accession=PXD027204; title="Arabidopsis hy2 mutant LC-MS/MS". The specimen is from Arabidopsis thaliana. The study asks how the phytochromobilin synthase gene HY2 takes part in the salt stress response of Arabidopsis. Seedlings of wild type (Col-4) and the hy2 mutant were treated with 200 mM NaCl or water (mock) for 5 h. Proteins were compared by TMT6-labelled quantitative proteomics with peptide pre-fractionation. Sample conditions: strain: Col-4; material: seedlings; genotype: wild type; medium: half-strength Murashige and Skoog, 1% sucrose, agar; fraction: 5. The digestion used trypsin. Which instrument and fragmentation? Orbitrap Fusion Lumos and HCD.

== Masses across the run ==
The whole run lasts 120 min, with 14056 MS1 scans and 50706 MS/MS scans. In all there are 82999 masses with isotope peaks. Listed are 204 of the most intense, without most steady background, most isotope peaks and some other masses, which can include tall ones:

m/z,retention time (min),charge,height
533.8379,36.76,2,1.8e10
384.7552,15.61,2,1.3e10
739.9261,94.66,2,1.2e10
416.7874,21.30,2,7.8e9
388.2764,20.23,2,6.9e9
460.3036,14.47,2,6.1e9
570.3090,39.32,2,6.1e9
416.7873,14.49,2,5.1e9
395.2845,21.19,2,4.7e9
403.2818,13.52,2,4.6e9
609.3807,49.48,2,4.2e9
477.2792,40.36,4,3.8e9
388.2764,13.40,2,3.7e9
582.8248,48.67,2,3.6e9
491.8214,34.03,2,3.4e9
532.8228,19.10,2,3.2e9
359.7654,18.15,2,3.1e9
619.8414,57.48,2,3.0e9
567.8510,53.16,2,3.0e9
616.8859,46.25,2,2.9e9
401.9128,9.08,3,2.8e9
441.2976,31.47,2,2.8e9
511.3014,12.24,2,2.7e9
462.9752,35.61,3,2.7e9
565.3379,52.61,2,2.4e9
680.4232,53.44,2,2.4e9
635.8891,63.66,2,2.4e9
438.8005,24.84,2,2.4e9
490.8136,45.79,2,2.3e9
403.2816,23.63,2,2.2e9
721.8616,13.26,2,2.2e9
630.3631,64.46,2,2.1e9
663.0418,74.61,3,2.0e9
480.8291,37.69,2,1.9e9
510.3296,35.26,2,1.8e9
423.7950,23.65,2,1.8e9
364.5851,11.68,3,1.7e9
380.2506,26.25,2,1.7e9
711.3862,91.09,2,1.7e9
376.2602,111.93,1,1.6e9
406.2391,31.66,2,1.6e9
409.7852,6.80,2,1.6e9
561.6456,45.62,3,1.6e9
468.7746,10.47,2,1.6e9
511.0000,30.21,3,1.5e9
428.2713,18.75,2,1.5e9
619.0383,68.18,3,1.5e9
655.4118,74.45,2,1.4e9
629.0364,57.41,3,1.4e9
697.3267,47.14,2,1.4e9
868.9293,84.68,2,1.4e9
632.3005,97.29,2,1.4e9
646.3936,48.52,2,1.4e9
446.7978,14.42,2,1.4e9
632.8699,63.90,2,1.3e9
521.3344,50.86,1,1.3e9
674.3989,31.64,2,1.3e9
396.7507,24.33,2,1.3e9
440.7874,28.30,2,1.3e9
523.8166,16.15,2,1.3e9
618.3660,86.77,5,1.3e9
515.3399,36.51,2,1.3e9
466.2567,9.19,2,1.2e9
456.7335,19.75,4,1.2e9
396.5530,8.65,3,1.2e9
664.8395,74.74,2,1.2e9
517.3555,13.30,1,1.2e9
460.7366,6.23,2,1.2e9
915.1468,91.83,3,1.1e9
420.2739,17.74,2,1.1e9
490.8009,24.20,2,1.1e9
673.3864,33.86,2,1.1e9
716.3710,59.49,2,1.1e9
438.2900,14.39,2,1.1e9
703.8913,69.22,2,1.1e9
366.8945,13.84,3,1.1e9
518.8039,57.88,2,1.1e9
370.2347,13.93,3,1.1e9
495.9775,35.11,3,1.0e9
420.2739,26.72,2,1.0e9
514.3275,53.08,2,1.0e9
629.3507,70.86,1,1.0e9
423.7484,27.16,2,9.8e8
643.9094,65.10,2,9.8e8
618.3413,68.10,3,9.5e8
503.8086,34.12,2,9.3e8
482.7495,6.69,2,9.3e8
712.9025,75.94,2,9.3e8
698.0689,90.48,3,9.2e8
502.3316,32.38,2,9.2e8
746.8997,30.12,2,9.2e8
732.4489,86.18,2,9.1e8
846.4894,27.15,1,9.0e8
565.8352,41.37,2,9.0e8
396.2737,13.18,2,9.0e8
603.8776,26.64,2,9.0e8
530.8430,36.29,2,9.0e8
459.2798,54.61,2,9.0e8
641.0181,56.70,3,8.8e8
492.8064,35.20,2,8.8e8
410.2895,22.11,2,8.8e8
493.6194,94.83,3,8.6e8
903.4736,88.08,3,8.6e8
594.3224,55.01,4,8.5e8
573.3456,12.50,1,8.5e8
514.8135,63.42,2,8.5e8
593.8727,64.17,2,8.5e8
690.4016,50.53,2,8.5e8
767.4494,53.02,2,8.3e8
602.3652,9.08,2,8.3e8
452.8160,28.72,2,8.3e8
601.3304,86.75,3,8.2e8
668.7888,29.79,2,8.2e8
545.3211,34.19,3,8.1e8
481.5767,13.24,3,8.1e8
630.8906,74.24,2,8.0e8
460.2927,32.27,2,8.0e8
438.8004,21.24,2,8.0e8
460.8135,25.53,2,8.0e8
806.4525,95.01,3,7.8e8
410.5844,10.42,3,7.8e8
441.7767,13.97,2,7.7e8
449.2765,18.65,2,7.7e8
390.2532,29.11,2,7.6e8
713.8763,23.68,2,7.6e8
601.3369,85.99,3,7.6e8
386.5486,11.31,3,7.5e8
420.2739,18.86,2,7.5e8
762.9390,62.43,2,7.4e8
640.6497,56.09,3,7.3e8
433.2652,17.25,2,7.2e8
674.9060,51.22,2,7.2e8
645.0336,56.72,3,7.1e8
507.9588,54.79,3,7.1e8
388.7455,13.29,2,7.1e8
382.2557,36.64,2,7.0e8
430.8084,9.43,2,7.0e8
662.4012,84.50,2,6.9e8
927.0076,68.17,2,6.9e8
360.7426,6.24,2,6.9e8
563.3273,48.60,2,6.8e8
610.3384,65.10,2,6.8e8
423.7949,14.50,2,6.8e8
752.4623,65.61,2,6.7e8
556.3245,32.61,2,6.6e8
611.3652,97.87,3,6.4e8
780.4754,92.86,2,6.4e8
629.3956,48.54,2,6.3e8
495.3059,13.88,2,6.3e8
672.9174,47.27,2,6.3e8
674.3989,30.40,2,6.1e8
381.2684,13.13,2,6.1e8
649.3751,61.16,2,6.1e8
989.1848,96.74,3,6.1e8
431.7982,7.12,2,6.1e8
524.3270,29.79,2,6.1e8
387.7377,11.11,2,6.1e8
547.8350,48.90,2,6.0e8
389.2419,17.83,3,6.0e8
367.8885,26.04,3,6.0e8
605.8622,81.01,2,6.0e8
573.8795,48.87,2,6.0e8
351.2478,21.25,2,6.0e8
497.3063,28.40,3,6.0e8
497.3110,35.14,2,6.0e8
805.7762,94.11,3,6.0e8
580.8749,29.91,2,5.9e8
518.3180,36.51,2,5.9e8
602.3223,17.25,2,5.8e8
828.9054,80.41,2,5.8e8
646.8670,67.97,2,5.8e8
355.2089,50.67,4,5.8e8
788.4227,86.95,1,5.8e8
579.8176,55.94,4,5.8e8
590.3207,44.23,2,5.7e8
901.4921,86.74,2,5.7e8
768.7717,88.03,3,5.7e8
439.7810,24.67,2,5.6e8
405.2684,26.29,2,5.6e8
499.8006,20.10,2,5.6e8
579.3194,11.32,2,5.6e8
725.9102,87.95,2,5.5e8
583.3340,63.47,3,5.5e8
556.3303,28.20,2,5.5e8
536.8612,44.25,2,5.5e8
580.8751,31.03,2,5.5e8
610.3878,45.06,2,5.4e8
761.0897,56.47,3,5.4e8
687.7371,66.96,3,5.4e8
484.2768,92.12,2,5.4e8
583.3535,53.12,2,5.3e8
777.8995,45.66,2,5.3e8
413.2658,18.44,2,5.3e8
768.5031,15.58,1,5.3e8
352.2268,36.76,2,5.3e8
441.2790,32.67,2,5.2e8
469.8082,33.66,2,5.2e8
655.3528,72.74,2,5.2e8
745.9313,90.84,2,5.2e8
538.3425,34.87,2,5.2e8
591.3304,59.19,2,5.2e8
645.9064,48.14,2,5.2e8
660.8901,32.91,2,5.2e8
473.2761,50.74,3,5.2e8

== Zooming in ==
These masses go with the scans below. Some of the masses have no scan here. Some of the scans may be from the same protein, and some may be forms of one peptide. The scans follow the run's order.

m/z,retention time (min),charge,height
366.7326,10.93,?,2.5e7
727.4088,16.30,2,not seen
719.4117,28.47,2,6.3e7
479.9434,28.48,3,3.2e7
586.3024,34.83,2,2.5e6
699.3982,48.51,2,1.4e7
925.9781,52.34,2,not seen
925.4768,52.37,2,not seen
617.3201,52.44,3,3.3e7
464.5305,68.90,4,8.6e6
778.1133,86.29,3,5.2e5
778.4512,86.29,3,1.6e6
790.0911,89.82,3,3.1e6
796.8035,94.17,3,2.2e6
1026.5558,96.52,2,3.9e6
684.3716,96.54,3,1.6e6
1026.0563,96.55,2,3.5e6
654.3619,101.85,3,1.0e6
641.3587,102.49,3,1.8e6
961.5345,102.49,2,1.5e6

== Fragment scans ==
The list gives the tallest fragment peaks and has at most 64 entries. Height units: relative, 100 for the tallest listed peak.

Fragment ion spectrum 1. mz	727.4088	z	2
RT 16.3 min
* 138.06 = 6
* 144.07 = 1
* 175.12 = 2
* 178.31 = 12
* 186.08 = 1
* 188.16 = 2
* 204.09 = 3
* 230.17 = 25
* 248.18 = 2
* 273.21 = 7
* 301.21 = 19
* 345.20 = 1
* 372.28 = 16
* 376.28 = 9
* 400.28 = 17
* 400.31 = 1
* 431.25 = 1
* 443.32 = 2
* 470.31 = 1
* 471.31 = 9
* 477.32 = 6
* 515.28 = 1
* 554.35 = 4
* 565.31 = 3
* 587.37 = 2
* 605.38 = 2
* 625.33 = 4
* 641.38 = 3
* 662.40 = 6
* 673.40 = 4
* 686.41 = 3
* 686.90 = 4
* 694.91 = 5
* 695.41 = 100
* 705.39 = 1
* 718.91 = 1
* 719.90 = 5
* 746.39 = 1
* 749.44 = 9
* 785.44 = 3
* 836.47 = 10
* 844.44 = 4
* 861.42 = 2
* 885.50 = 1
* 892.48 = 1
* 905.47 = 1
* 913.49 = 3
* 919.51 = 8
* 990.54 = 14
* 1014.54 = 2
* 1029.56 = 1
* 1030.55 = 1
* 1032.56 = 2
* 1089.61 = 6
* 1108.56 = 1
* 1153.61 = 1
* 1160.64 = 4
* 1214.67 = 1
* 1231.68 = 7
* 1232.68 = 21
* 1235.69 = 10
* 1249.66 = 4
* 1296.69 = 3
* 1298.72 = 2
Explained peaks: {"y1": 376.28, "y2": 477.32, "y3": 605.38, "y4": 662.40, "y5": 749.44, "y6": 836.47, "y9": 1153.61, "b1": 301.21, "b2": 400.28, "b3": 471.31, "b5": 705.39, "y3-H2O": 587.37, "y7-CH4SO": 919.51, "y8-CH4SO": 990.54, "y9-CH4SO": 1089.61, "b4-CH4SO": 554.35, "b5-CH4SO": 641.38, "b7-CH4SO": 785.44, "b8-CH4SO": 913.49, "b9-CH4SO": 1014.54, "a1": 273.21, "a2": 372.28, "a3": 443.32, "parent-CH4SO++": 695.41, "tag ion": 230.17}
First choice: [TMT6plex]-AVAM[Oxidation]SSGQTK[TMT6plex]
Match probability: 99%
From: Small ribosomal subunit protein bS1c (RPS1, Q93VC7)

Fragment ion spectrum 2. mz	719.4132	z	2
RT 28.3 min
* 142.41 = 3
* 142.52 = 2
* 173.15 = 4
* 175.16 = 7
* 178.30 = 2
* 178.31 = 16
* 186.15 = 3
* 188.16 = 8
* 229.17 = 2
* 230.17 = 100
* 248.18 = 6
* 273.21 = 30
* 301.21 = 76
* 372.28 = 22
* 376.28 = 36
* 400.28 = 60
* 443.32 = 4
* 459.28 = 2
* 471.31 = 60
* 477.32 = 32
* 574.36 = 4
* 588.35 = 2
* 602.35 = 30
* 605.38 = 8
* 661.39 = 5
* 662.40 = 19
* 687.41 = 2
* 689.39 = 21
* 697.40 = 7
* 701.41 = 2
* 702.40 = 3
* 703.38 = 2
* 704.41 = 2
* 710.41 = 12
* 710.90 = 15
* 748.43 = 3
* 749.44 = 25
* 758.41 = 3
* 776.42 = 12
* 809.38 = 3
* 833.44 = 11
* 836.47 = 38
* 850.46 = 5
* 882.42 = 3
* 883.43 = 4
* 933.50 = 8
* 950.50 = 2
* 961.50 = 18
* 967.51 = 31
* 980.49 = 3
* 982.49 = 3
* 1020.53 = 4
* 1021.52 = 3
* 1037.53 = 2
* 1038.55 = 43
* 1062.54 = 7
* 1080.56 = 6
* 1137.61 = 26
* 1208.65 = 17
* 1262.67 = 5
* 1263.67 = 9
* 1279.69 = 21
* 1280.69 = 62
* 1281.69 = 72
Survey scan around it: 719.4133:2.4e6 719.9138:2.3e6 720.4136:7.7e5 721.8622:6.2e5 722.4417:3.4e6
Against scan 1, the neutral mass is about 15.99 Da lighter. Recurring here: that scan's b2, b3, y1, y2, y3, y4, y5 and y6. Shifted by that mass: scan 1's b5 to 689.39, y9 to 1137.61.
Explained peaks: {"y1": 376.28, "y2": 477.32, "y3": 605.38, "y4": 662.40, "y5": 749.44, "y6": 836.47, "y7": 967.51, "y8": 1038.55, "y9": 1137.61, "b1": 301.21, "b2": 400.28, "b3": 471.31, "b4": 602.35, "b5": 689.39, "b6": 776.42, "b7": 833.44, "b8": 961.50, "b9": 1062.54, "y3-NH3": 588.35, "y8-H2O": 1020.53, "y8-NH3": 1021.52, "b6-H2O": 758.41, "a1": 273.21, "a2": 372.28, "a3": 443.32, "a4": 574.36, "a5": 661.39, "a6": 748.43, "a8": 933.50, "parent-H2O++": 710.41, "parent-NH3++": 710.90, "tag ion": 230.17}
First choice: [TMT6plex]-AVAMSSGQTK[TMT6plex]
Match probability: 99%
From: Small ribosomal subunit protein bS1c (RPS1, Q93VC7)

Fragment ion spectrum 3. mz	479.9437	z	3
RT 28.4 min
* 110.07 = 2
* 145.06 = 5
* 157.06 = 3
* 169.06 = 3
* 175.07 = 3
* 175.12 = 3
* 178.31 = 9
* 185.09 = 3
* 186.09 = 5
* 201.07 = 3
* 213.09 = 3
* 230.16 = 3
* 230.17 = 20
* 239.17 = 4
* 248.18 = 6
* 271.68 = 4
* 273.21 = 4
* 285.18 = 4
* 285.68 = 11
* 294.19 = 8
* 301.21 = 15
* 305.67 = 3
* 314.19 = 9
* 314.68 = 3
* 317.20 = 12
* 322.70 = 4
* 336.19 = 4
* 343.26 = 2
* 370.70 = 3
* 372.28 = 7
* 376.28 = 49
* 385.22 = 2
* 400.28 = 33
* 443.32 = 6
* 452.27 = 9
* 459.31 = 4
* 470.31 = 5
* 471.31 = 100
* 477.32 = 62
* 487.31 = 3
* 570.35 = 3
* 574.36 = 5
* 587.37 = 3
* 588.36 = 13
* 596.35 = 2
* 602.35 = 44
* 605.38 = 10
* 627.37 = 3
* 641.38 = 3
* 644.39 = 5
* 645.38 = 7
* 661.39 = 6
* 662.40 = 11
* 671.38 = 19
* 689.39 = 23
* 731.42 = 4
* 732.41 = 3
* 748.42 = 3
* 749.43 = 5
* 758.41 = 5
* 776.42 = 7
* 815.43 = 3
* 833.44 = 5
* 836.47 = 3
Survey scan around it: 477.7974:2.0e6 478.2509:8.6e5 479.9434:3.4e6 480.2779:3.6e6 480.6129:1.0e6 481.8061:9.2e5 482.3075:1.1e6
The same neutral mass as scan 2, in a different charge state and at about the same time. Shared peaks include scan 2's b6, b7, y1, y2, y3, y4, y5 and y6.
Explained peaks: {"y1": 376.28, "y2": 477.32, "y2++": 239.17, "y3": 605.38, "y4": 662.40, "y5": 749.43, "y6": 836.47, "b1": 301.21, "b2": 400.28, "b3": 471.31, "b4": 602.35, "b5": 689.39, "b6": 776.42, "b7": 833.44, "y2-H2O": 459.31, "y2-H2O++": 230.16, "y3-H2O": 587.37, "y3-NH3": 588.36, "y3-H2O++": 294.19, "y4-H2O": 644.39, "y4-NH3": 645.38, "y4-H2O++": 322.70, "y5-H2O": 731.42, "y5-NH3": 732.41, "b5-H2O": 671.38, "b6-H2O": 758.41, "b7-H2O": 815.43, "a1": 273.21, "a2": 372.28, "a3": 443.32, "a4": 574.36, "a5": 661.39, "a6": 748.42, "SG internal": 145.06, "SS-H2O internal": 157.06, "SS internal": 175.07, "GQ internal": 186.09, "tag ion": 230.17}
First choice: [TMT6plex]-AVAMSSGQTK[TMT6plex]
Match probability: 99%
From: Small ribosomal subunit protein bS1c (RPS1, Q93VC7)

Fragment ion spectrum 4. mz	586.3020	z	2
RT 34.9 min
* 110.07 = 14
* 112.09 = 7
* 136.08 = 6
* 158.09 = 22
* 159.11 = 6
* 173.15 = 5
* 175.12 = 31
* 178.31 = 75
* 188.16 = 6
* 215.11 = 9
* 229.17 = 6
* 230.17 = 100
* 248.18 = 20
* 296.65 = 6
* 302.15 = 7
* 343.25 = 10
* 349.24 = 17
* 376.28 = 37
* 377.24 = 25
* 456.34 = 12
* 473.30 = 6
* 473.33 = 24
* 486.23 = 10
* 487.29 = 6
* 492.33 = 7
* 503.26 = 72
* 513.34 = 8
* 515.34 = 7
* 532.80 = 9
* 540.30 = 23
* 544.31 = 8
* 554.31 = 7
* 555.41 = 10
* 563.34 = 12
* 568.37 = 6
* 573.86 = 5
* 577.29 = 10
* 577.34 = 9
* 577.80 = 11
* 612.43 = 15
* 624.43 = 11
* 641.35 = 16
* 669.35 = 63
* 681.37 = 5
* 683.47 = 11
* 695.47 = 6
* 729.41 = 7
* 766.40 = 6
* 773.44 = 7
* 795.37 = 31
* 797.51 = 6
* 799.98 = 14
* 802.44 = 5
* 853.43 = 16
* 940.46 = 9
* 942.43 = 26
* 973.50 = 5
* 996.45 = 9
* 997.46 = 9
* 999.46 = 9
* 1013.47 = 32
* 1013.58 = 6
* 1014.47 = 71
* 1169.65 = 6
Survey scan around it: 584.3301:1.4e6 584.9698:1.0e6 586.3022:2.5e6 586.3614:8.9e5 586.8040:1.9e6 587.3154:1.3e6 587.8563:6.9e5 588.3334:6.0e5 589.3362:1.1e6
Explained peaks: {"y1": 175.12, "y5": 503.26, "y7": 795.37, "b1": 377.24, "b2": 540.30, "b3": 669.35, "b4": 766.40, "b5": 853.43, "b6": 940.46, "y1-NH3": 158.09, "y2-NH3": 215.11, "y3-NH3": 302.15, "y5-NH3": 486.23, "a1": 349.24, "a3": 641.35, "parent-H2O++": 577.29, "Imm-R-NH3": 112.09, "Imm-Y": 136.08, "tag ion": 230.17, "parent-H2O++ isotope": 577.80}
First choice: [TMT6plex]-FYEPSSGR
Match probability: 99%
From: ABC transporter B family member 1 (ABCB1, Q9ZR72)

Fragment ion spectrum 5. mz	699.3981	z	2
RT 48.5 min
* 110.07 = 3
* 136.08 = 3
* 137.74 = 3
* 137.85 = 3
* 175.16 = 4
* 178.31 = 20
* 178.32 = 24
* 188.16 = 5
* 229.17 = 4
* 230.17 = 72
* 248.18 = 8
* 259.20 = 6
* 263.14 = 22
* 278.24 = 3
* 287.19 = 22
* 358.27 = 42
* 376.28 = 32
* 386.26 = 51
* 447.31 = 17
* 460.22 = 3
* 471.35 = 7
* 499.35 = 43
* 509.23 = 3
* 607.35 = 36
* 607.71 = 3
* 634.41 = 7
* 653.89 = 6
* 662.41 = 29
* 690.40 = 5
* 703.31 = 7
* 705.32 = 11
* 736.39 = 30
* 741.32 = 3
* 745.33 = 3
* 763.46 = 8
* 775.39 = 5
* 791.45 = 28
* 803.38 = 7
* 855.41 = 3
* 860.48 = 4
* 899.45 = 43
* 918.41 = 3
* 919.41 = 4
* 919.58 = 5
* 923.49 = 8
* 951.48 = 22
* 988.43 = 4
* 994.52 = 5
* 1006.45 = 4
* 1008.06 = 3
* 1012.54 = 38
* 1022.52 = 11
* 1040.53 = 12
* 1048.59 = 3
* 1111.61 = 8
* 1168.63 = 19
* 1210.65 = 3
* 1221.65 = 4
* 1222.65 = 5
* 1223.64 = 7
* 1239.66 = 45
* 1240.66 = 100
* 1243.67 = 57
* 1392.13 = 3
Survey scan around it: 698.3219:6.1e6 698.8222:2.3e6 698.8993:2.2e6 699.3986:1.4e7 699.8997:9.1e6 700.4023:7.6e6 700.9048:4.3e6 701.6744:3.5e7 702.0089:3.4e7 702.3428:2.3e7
Explained peaks: {"y1": 376.28, "y2": 447.31, "y3": 607.35, "y4": 736.39, "y5": 899.45, "y6": 1012.54, "y7": 1111.61, "b1": 287.19, "b2": 386.26, "b3": 499.35, "b4": 662.41, "b5": 791.45, "b6": 951.48, "b7": 1022.52, "y6-H2O": 994.52, "a1": 259.20, "a2": 358.27, "a3": 471.35, "a4": 634.41, "a5": 763.46, "a6": 923.49, "parent-H2O++": 690.40, "Imm-Y": 136.08, "tag ion": 230.17}
First choice: [TMT6plex]-GVLYEC[Carbamidomethyl]AK[TMT6plex]
Match probability: 99%
From: Scarecrow-like protein 5 (SCL5, Q8H125)

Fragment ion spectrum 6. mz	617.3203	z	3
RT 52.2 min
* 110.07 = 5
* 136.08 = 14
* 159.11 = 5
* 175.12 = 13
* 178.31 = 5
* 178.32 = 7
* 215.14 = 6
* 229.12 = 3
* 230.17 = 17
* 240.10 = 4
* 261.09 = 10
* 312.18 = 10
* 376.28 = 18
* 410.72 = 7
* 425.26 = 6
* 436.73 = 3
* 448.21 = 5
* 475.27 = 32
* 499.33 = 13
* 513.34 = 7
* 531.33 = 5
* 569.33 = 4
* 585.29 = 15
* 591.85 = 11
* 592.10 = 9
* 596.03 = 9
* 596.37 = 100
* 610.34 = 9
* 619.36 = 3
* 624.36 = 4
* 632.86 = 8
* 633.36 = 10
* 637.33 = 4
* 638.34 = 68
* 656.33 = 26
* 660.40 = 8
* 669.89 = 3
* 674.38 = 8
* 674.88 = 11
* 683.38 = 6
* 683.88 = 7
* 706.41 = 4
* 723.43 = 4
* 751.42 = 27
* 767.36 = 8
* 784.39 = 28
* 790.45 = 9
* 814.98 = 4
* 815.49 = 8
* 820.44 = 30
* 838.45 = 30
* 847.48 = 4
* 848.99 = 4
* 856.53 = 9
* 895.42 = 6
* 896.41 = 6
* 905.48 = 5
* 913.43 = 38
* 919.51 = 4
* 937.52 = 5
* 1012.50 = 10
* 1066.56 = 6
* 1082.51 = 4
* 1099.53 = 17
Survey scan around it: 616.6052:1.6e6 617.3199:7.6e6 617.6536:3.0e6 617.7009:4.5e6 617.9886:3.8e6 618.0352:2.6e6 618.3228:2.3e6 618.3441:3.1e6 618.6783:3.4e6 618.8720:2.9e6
Explained peaks: {"y1": 175.12, "y2": 312.18, "y3": 425.26, "y4": 585.29, "y5": 656.33, "y6": 784.39, "y7": 913.43, "y8": 1012.50, "y9": 1099.53, "b3": 475.27, "b4": 638.34, "b5": 751.42, "b6": 838.45, "b7": 937.52, "b8": 1066.56, "y7-H2O": 895.42, "y7-H2O++": 448.21, "y9-NH3": 1082.51, "b6-H2O": 820.44, "b7-H2O": 919.51, "a4": 610.34, "a5": 723.43, "VE internal": 229.12, "Imm-H": 110.07, "Imm-Y": 136.08, "tag ion": 230.17}
First choice: [TMT6plex]-SSAYLSVEQAC[Carbamidomethyl]IHR
Match probability: 99%
From: Small ribosomal subunit protein bS1c (RPS1, Q93VC7)

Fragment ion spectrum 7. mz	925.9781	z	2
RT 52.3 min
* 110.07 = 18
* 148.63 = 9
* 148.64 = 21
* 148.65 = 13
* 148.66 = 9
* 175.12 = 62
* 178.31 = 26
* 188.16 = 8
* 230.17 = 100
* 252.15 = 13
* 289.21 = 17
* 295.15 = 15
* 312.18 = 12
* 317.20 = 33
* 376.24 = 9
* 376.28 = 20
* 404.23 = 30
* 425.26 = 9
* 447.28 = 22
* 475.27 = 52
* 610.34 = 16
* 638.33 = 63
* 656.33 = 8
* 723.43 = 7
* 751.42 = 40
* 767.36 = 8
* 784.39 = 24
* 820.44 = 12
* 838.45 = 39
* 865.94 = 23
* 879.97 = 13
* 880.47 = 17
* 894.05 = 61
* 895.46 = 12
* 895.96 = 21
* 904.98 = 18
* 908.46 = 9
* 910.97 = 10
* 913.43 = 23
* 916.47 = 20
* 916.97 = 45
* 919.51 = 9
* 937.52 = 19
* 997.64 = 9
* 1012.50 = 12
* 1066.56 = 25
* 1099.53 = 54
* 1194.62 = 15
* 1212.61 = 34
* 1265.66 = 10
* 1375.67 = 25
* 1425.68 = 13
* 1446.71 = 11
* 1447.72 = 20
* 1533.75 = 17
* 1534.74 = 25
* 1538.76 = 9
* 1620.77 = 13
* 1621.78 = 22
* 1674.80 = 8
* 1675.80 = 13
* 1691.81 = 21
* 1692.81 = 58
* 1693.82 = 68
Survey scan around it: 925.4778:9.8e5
Explained peaks: {"y1": 175.12, "y2": 312.18, "y3": 425.26, "y5": 656.33, "y6": 784.39, "y7": 913.43, "y8": 1012.50, "y9": 1099.53, "y10": 1212.61, "y11": 1375.67, "y12": 1446.71, "y13": 1533.75, "b1": 317.20, "b2": 404.23, "b3": 475.27, "b4": 638.33, "b5": 751.42, "b6": 838.45, "b7": 937.52, "b8": 1066.56, "b9": 1194.62, "b10": 1265.66, "b11": 1425.68, "b12": 1538.76, "y2-NH3": 295.15, "y6-NH3": 767.36, "b6-H2O": 820.44, "b7-H2O": 919.51, "a1": 289.21, "a2": 376.24, "a3": 447.28, "a4": 610.34, "a5": 723.43, "parent-H2O++": 916.47, "parent-NH3++": 916.97, "Imm-H": 110.07, "tag ion": 230.17, "y12 isotope": 1447.72, "y13 isotope": 1534.74}
First choice: [TMT6plex]-SSAYLSVEQAC[Carbamidomethyl]IHR at M+1
Match probability: 99%
From: Small ribosomal subunit protein bS1c (RPS1, Q93VC7)

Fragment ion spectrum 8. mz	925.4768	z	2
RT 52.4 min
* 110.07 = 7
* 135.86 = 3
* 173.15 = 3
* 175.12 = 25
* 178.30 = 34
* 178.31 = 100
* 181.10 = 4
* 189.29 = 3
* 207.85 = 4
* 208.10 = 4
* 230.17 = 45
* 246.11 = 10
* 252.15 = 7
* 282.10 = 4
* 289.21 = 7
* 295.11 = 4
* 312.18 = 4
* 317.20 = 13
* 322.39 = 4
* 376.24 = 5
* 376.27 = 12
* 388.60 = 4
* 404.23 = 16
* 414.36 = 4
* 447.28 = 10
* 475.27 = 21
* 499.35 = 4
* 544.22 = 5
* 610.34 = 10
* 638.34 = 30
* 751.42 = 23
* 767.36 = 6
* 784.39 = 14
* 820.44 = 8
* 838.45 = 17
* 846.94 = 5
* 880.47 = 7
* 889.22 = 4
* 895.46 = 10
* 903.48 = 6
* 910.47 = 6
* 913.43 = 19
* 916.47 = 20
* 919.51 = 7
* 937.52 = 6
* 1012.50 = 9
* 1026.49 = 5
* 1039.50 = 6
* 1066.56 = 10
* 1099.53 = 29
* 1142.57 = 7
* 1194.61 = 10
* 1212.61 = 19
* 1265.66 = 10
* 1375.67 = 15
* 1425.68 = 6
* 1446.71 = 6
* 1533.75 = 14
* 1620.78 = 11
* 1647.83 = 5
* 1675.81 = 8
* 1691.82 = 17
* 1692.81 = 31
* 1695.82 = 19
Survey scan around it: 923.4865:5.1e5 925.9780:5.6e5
Same neutral mass as scan 6, at another charge and at about the same time. The peaks in common include that scan's b7, b8, y1, y2, y6, y7, y8 and y9.
Explained peaks: {"y1": 175.12, "y2": 312.18, "y6": 784.39, "y7": 913.43, "y8": 1012.50, "y9": 1099.53, "y10": 1212.61, "y11": 1375.67, "y12": 1446.71, "y13": 1533.75, "b1": 317.20, "b2": 404.23, "b3": 475.27, "b4": 638.34, "b5": 751.42, "b6": 838.45, "b7": 937.52, "b8": 1066.56, "b9": 1194.61, "b10": 1265.66, "b11": 1425.68, "y6-NH3": 767.36, "b6-H2O": 820.44, "b7-H2O": 919.51, "a1": 289.21, "a2": 376.24, "a3": 447.28, "a4": 610.34, "parent-H2O++": 916.47, "Imm-H": 110.07, "tag ion": 230.17}
First choice: [TMT6plex]-SSAYLSVEQAC[Carbamidomethyl]IHR
Match probability: 99%
From: Small ribosomal subunit protein bS1c (RPS1, Q93VC7)

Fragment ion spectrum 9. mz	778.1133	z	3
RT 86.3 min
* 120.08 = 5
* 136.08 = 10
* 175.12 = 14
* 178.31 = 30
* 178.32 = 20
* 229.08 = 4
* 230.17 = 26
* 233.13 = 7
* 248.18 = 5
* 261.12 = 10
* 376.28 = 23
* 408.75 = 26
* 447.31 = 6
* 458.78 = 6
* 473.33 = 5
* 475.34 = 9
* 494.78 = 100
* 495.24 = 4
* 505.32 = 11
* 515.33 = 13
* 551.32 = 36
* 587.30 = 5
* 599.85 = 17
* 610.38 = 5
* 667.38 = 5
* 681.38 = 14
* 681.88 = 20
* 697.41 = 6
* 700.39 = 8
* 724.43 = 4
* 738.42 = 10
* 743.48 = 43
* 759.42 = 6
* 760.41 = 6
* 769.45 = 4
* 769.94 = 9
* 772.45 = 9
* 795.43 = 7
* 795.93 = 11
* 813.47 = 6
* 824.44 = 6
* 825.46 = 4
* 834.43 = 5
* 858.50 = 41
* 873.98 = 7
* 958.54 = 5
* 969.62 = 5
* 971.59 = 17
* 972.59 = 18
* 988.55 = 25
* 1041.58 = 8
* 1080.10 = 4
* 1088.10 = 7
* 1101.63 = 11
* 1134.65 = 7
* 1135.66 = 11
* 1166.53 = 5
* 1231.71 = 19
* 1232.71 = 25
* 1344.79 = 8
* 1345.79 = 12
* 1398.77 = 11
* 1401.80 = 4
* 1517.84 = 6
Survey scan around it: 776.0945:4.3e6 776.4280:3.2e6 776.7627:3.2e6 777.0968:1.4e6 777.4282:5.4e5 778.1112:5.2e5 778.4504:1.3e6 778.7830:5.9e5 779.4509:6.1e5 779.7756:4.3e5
Explained peaks: {"y1": 175.12, "y7": 743.48, "y8": 858.50, "y9": 971.59, "y10": 1134.65, "y11": 1231.71, "y12": 1344.79, "b3++": 408.75, "b5": 988.55, "b5++": 494.78, "b6": 1101.63, "b6++": 551.32, "b7++": 599.85, "b8++": 681.38, "b10++": 795.43, "parent-NH3+++": 772.45, "PY-CO internal": 233.13, "PY internal": 261.12, "Imm-Y": 136.08, "tag ion": 230.17, "b8++ isotope": 681.88, "b10++ isotope": 795.93, "y9 isotope": 972.59, "y11 isotope": 1232.71, "y12 isotope": 1345.79}
First choice: [TMT6plex]-K[TMT6plex]NDGDLPYLN[Deamidated]GVILVSR
Match probability: 99%
From: Histone-lysine N-methyltransferase, H3 lysine-9 specific SUVH3 (SUVH3, Q9C5P4)

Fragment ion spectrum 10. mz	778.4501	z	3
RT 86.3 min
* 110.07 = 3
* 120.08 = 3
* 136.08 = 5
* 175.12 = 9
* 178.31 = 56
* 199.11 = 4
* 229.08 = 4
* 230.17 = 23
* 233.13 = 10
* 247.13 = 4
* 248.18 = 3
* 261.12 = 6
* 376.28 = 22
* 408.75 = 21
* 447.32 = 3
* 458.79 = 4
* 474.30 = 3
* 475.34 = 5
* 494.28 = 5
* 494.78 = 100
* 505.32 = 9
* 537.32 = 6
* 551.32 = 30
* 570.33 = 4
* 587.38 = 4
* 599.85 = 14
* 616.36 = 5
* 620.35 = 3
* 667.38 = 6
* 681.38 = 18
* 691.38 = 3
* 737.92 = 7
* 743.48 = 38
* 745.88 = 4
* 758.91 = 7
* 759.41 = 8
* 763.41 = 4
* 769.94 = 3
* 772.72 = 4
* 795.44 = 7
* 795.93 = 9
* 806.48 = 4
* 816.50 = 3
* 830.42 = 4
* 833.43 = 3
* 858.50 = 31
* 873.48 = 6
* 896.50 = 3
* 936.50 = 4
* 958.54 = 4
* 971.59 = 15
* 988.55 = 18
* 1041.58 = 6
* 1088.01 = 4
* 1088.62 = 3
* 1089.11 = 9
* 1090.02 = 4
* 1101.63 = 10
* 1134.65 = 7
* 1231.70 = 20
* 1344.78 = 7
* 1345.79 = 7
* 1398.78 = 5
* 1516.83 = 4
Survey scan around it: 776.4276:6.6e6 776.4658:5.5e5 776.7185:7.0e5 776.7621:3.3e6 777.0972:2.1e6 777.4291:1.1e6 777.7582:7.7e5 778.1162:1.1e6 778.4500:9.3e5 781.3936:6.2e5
Explained peaks: {"y1": 175.12, "y4": 474.30, "y5": 587.38, "y7": 743.48, "y8": 858.50, "y9": 971.59, "y10": 1134.65, "y11": 1231.70, "y11++": 616.36, "y12": 1344.78, "y14": 1516.83, "b3": 816.50, "b3++": 408.75, "b5": 988.55, "b5++": 494.78, "b6": 1101.63, "b6++": 551.32, "b7++": 599.85, "b8++": 681.38, "b9++": 737.92, "b10++": 795.44, "b12++": 873.48, "PY-CO internal": 233.13, "PY internal": 261.12, "Imm-Y": 136.08, "tag ion": 230.17, "b10++ isotope": 795.93, "y12 isotope": 1345.79}
First choice: [TMT6plex]-K[TMT6plex]NDGDLPYLN[Deamidated]GVILVSR at M+1
Match probability: 90%
From: Histone-lysine N-methyltransferase, H3 lysine-9 specific SUVH3 (SUVH3, Q9C5P4)

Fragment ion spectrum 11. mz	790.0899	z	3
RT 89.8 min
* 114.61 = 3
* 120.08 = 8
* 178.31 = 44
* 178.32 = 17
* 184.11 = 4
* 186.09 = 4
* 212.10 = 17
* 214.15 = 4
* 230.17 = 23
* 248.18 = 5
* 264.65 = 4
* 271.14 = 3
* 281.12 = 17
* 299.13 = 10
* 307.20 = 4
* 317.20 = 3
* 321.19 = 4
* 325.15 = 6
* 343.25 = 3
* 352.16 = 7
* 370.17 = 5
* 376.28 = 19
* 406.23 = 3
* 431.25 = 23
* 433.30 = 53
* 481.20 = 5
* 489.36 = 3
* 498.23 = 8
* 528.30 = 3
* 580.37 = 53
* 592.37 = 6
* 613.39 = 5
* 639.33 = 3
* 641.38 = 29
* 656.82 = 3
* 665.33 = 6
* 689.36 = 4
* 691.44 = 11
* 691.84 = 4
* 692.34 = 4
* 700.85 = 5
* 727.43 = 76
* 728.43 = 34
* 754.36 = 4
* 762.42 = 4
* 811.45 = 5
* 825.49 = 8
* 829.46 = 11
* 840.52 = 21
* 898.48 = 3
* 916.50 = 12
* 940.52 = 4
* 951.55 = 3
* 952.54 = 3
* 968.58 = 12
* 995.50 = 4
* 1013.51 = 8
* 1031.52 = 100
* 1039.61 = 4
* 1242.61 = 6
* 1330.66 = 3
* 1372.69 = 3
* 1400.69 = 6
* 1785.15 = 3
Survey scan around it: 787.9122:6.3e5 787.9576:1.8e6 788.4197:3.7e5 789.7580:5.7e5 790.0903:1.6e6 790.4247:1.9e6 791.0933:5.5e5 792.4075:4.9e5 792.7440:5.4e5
Explained peaks: {"y1": 376.28, "y2": 433.30, "y3": 580.37, "y4": 727.43, "y5": 840.52, "y6": 968.58, "y7": 1039.61, "b1": 317.20, "b2": 431.25, "b3": 528.30, "b4": 641.38, "b6": 829.46, "b7": 916.50, "b8": 1031.52, "b10": 1242.61, "b12": 1400.69, "y6-NH3": 951.55, "b6-H2O": 811.45, "b7-H2O": 898.48, "b8-H2O": 1013.51, "a4": 613.39, "a12": 1372.69, "NP-CO internal": 184.11, "NP internal": 212.10, "PNS-H2O internal": 281.12, "PNS internal": 299.13, "PNSA internal": 370.17, "PNSAQ internal": 498.23, "Imm-F": 120.08, "tag ion": 230.17}
First choice: [TMT6plex]-SNPLSTSDPNSAQIFFGK[TMT6plex]
Match probability: 99%
From: Non-specific phospholipase C3 (NPC3, Q9SRQ6)

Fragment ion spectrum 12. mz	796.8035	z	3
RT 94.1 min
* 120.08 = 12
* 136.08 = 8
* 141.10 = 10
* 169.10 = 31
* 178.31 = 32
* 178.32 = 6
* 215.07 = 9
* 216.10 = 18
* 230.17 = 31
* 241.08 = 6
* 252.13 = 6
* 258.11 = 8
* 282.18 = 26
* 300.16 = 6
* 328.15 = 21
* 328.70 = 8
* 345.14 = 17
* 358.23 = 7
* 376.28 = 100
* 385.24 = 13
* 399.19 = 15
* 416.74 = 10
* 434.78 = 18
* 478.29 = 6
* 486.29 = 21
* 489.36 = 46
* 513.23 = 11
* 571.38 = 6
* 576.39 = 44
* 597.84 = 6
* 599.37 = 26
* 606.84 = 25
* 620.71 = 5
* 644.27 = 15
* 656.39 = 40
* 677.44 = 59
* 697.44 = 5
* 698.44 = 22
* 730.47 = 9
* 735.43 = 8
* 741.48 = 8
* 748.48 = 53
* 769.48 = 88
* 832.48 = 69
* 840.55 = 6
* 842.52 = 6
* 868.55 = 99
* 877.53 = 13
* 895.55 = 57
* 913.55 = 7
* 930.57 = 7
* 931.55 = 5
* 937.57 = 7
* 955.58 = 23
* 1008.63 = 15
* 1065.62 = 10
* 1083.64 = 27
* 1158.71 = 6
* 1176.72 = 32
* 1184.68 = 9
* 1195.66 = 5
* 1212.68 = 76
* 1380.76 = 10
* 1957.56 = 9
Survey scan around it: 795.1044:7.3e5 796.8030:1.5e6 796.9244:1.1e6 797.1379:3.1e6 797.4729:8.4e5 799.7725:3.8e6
Explained peaks: {"y1": 376.28, "y2": 489.36, "y3": 576.39, "y4": 677.44, "y5": 748.48, "y6": 895.55, "y7": 1008.63, "y9": 1176.72, "b1": 358.23, "b2": 486.29, "b3": 599.37, "b4": 656.39, "b5": 769.48, "b6": 868.55, "b7": 955.58, "b8": 1083.64, "b9": 1212.68, "b11": 1380.76, "y5-H2O": 730.47, "y6-H2O": 877.53, "y9-H2O": 1158.71, "b7-H2O": 937.57, "b8-H2O": 1065.62, "b9-NH3": 1195.66, "a3": 571.38, "a5": 741.48, "a6": 840.55, "a9": 1184.68, "PA-CO internal": 141.10, "PA internal": 169.10, "SQ internal": 216.10, "QE internal": 258.11, "PAL internal": 282.18, "SQE internal": 345.14, "Imm-F": 120.08, "tag ion": 230.17}
First choice: [TMT6plex]-QQIGLVSQEPALFATSIK[TMT6plex]
Match probability: 99%
From: ABC transporter B family member 1 (ABCB1, Q9ZR72)

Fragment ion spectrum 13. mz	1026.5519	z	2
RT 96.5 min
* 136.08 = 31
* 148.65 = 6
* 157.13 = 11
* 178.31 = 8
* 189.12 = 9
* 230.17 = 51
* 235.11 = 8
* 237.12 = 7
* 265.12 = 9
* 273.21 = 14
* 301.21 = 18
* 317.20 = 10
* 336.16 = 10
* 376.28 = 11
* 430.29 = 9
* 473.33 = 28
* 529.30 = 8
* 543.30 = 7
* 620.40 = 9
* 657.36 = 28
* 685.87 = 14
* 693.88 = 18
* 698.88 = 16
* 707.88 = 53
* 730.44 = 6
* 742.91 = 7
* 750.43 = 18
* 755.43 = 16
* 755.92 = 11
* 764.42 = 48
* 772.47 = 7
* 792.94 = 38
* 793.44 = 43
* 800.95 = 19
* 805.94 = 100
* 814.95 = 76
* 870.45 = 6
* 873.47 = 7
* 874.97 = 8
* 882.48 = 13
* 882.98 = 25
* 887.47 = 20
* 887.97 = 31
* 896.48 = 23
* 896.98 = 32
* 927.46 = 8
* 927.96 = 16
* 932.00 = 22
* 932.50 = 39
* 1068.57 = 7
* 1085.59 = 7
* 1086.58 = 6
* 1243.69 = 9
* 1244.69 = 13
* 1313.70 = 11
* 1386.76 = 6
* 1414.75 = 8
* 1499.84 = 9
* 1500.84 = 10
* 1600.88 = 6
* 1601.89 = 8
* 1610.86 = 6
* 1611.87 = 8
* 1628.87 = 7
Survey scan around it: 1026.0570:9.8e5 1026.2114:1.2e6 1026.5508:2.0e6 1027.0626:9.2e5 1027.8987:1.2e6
Explained peaks: {"y2": 189.12, "b1": 317.20, "b2": 430.29, "b4": 772.47, "b7": 1085.59, "b9": 1313.70, "b9++": 657.36, "b10": 1414.75, "b10++": 707.88, "b11++": 764.42, "b12": 1628.87, "b12++": 814.95, "b13++": 896.48, "b14++": 932.00, "b7-NH3": 1068.57, "b10-H2O++": 698.88, "b12-H2O": 1610.86, "b12-NH3": 1611.87, "b12-H2O++": 805.94, "b13-H2O++": 887.47, "a10": 1386.76, "a12": 1600.88, "YA internal": 235.11, "TY-CO internal": 237.12, "TY internal": 265.12, "TYA internal": 336.16, "Imm-Y": 136.08, "tag ion": 230.17, "b13-H2O++ isotope": 887.97, "b13++ isotope": 896.98, "b14++ isotope": 932.50, "a12 isotope": 1601.89}
First choice: [TMT6plex]-SIWRPSEVETLTYAIG at M+1
Match probability: 90%
From: Probable methyltransferase PMT26 (At5g64030, Q8L7V3)

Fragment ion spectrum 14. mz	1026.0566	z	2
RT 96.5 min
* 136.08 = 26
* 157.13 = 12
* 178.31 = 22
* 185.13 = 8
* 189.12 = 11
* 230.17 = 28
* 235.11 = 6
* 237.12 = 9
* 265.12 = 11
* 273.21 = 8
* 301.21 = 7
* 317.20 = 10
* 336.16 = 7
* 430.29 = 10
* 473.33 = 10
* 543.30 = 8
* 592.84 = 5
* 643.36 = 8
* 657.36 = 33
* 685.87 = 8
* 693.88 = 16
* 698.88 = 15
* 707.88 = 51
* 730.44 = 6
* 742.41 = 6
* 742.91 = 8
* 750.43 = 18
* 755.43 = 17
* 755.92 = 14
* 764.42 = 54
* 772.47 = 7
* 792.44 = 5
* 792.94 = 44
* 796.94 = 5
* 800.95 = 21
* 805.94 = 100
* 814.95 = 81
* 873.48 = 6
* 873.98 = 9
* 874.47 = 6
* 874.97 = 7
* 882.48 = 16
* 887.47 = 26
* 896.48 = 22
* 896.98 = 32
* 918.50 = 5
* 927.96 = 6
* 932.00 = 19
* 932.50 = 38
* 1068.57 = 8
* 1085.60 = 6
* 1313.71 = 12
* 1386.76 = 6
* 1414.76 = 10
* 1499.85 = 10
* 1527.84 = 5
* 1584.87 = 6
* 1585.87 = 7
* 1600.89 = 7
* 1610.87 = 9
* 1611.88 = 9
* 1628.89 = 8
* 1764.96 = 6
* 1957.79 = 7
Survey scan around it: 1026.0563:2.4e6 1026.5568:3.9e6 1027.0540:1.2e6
Explained peaks: {"y2": 189.12, "b1": 317.20, "b2": 430.29, "b4": 772.47, "b7": 1085.60, "b8++": 592.84, "b9": 1313.71, "b9++": 657.36, "b10": 1414.76, "b10++": 707.88, "b11": 1527.84, "b11++": 764.42, "b12": 1628.89, "b12++": 814.95, "b13++": 896.48, "b14++": 932.00, "b7-NH3": 1068.57, "b10-H2O++": 698.88, "b12-H2O": 1610.87, "b12-NH3": 1611.88, "b12-H2O++": 805.94, "b13-H2O++": 887.47, "a10": 1386.76, "a11": 1499.85, "a12": 1600.89, "AI-CO internal": 157.13, "AI internal": 185.13, "YA internal": 235.11, "TY-CO internal": 237.12, "TY internal": 265.12, "TYA internal": 336.16, "Imm-Y": 136.08, "tag ion": 230.17, "b13++ isotope": 896.98, "b14++ isotope": 932.50}
First choice: [TMT6plex]-SIWRPSEVETLTYAIG
Match probability: 99%
From: Probable methyltransferase PMT26 (At5g64030, Q8L7V3)

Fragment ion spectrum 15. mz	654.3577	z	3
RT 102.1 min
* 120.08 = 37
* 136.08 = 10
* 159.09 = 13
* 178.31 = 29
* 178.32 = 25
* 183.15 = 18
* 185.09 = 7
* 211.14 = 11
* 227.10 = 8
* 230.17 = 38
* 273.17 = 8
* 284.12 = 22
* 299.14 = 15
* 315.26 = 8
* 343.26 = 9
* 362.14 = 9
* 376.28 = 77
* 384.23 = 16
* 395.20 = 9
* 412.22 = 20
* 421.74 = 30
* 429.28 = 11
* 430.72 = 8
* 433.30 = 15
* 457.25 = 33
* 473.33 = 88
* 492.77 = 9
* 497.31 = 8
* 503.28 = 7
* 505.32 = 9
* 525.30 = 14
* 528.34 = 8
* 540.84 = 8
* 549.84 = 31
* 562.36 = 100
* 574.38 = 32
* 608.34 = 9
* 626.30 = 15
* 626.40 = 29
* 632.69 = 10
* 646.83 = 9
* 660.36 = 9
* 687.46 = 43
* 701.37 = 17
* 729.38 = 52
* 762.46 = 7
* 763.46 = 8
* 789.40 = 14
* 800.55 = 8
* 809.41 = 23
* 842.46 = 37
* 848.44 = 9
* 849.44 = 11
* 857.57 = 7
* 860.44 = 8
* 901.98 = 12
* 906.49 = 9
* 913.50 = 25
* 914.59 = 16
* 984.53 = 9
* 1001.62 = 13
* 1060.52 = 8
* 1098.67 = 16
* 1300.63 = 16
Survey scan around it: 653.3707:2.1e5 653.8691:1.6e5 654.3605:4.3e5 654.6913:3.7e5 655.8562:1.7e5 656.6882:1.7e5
Explained peaks: no ion series assigned
First choice: no peptide assigned

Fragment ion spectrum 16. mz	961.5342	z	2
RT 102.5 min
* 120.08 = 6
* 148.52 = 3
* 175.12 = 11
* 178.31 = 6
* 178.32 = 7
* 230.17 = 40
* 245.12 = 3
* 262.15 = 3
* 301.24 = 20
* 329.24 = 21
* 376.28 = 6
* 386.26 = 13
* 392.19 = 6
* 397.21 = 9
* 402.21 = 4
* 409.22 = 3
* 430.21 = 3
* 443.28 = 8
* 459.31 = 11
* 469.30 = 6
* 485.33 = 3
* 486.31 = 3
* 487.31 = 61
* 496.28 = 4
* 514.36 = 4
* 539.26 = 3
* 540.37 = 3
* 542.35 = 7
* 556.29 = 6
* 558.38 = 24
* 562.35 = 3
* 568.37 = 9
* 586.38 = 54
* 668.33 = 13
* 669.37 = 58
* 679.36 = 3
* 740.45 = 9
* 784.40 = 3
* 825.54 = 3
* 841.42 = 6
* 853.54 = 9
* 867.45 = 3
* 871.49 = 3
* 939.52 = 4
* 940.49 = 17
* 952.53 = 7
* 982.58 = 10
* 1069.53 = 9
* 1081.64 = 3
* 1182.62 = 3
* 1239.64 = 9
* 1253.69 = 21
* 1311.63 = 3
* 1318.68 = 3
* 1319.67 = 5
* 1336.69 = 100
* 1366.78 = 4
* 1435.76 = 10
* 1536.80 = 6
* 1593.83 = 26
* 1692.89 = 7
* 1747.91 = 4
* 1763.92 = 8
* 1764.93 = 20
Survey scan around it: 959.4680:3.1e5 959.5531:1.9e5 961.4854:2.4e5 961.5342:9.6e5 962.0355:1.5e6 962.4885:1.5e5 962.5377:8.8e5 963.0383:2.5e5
Explained peaks: {"y1": 175.12, "y2": 262.15, "y3": 409.22, "y4": 556.29, "y5": 669.37, "y6": 784.40, "y7": 841.42, "y8": 940.49, "y9": 1069.53, "y10": 1182.62, "y11": 1239.64, "y12": 1336.69, "y13": 1435.76, "y14": 1536.80, "y15": 1593.83, "b1": 329.24, "b2": 386.26, "b3": 487.31, "b4": 586.38, "b6": 740.45, "b7": 853.54, "b8": 982.58, "b9": 1081.64, "b11": 1253.69, "b12": 1366.78, "y2-NH3": 245.12, "y3-NH3": 392.19, "y4-NH3": 539.26, "y12-H2O": 1318.68, "y12-NH3": 1319.67, "b3-H2O": 469.30, "b4-H2O": 568.37, "a1": 301.24, "a3": 459.31, "a4": 558.38, "a7": 825.54, "parent-H2O++": 952.53, "PGIE internal": 397.21, "PGIEV internal": 496.28, "Imm-F": 120.08, "tag ion": 230.17}
First choice: [TMT6plex]-VGTVPGIEVGDIFFSR
Match probability: 99%
From: Histone-lysine N-methyltransferase, H3 lysine-9 specific SUVH3 (SUVH3, Q9C5P4)

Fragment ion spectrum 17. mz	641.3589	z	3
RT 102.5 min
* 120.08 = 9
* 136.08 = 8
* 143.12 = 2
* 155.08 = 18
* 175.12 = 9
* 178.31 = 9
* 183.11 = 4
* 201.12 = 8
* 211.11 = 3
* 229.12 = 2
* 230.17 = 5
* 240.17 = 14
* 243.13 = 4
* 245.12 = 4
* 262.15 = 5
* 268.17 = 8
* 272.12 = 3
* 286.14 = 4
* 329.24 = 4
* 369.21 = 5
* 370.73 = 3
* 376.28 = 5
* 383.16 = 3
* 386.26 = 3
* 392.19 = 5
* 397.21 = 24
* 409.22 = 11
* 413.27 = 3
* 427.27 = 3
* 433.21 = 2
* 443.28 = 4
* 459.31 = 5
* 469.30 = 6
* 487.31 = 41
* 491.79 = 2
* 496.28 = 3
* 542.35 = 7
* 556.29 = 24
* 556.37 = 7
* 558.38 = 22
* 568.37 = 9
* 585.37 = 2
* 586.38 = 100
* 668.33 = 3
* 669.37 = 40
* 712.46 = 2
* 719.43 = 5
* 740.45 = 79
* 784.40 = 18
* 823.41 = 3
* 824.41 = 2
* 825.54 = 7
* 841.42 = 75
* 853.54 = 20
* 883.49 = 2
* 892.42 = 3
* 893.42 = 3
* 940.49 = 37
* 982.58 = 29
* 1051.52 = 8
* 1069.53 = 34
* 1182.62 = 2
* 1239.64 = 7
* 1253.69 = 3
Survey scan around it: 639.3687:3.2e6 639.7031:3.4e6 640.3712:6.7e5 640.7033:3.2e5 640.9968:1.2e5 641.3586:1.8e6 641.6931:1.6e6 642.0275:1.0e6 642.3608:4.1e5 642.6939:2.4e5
The same neutral mass as scan 16, at another charge and at about the same time. Recurring here: that scan's y4, y5, y6, y7, y8, y9, y10 and y11.
Explained peaks: {"y1": 175.12, "y2": 262.15, "y3": 409.22, "y4": 556.29, "y5": 669.37, "y6": 784.40, "y7": 841.42, "y8": 940.49, "y9": 1069.53, "y10": 1182.62, "y11": 1239.64, "b1": 329.24, "b2": 386.26, "b3": 487.31, "b4": 586.38, "b6": 740.45, "b7": 853.54, "b8": 982.58, "b11": 1253.69, "y2-NH3": 245.12, "y3-NH3": 392.19, "y7-H2O": 823.41, "y9-H2O": 1051.52, "b3-H2O": 469.30, "b4-H2O": 568.37, "a3": 459.31, "a4": 558.38, "a6": 712.46, "a7": 825.54, "PG internal": 155.08, "TV-H2O internal": 183.11, "TV internal": 201.12, "EV-H2O internal": 211.11, "EV internal": 229.12, "IE internal": 243.13, "PGI internal": 268.17, "VGD internal": 272.12, "EVG internal": 286.14, "PGIE internal": 397.21, "GDIF internal": 433.21, "PGIEV internal": 496.28, "Imm-F": 120.08, "tag ion": 230.17}
First choice: [TMT6plex]-VGTVPGIEVGDIFFSR
Match probability: 99%
From: Histone-lysine N-methyltransferase, H3 lysine-9 specific SUVH3 (SUVH3, Q9C5P4)

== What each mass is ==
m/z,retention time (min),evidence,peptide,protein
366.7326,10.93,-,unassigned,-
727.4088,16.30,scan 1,[TMT6plex]-AVAM[Oxidation]SSGQTK[TMT6plex],RPS1
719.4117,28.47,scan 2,[TMT6plex]-AVAMSSGQTK[TMT6plex],RPS1
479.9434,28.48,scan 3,[TMT6plex]-AVAMSSGQTK[TMT6plex],RPS1
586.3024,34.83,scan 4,[TMT6plex]-FYEPSSGR,ABCB1
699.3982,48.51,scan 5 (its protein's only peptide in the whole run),[TMT6plex]-GVLYEC[Carbamidomethyl]AK[TMT6plex],SCL5 (rests on one peptide)
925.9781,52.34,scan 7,[TMT6plex]-SSAYLSVEQAC[Carbamidomethyl]IHR at M+1,RPS1
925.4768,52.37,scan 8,[TMT6plex]-SSAYLSVEQAC[Carbamidomethyl]IHR,RPS1
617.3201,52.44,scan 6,[TMT6plex]-SSAYLSVEQAC[Carbamidomethyl]IHR,RPS1
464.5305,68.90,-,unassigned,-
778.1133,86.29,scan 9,[TMT6plex]-K[TMT6plex]NDGDLPYLN[Deamidated]GVILVSR,SUVH3
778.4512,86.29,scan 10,[TMT6plex]-K[TMT6plex]NDGDLPYLN[Deamidated]GVILVSR at M+1,SUVH3
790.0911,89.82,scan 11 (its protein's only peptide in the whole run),[TMT6plex]-SNPLSTSDPNSAQIFFGK[TMT6plex],NPC3 (rests on one peptide)
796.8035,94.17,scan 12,[TMT6plex]-QQIGLVSQEPALFATSIK[TMT6plex],ABCB1
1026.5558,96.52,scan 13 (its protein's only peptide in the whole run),[TMT6plex]-SIWRPSEVETLTYAIG at M+1,At5g64030 (rests on one peptide)
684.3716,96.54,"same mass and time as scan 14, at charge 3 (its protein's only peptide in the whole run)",[TMT6plex]-SIWRPSEVETLTYAIG,At5g64030 (rests on one peptide)
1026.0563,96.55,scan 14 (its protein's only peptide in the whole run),[TMT6plex]-SIWRPSEVETLTYAIG,At5g64030 (rests on one peptide)
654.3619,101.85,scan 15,unassigned,-
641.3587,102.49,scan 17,[TMT6plex]-VGTVPGIEVGDIFFSR,SUVH3
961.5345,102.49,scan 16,[TMT6plex]-VGTVPGIEVGDIFFSR,SUVH3

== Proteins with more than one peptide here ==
- Scans 1, 2, 3, 6, 7 and 8: 2 peptides of Small ribosomal subunit protein bS1c (RPS1, Q93VC7). These scans cover residues 45-54 and 122-135 of its 416 residues.
- Scans 4 and 12: 2 peptides of ABC transporter B family member 1 (ABCB1, Q9ZR72). These scans cover residues 444-461 and 1075-1082 of its 1286 residues.
- Scans 9, 10, 16 and 17: 2 peptides of Histone-lysine N-methyltransferase, H3 lysine-9 specific SUVH3 (SUVH3, Q9C5P4). These scans cover residues 207-222 and 450-466 of its 669 residues.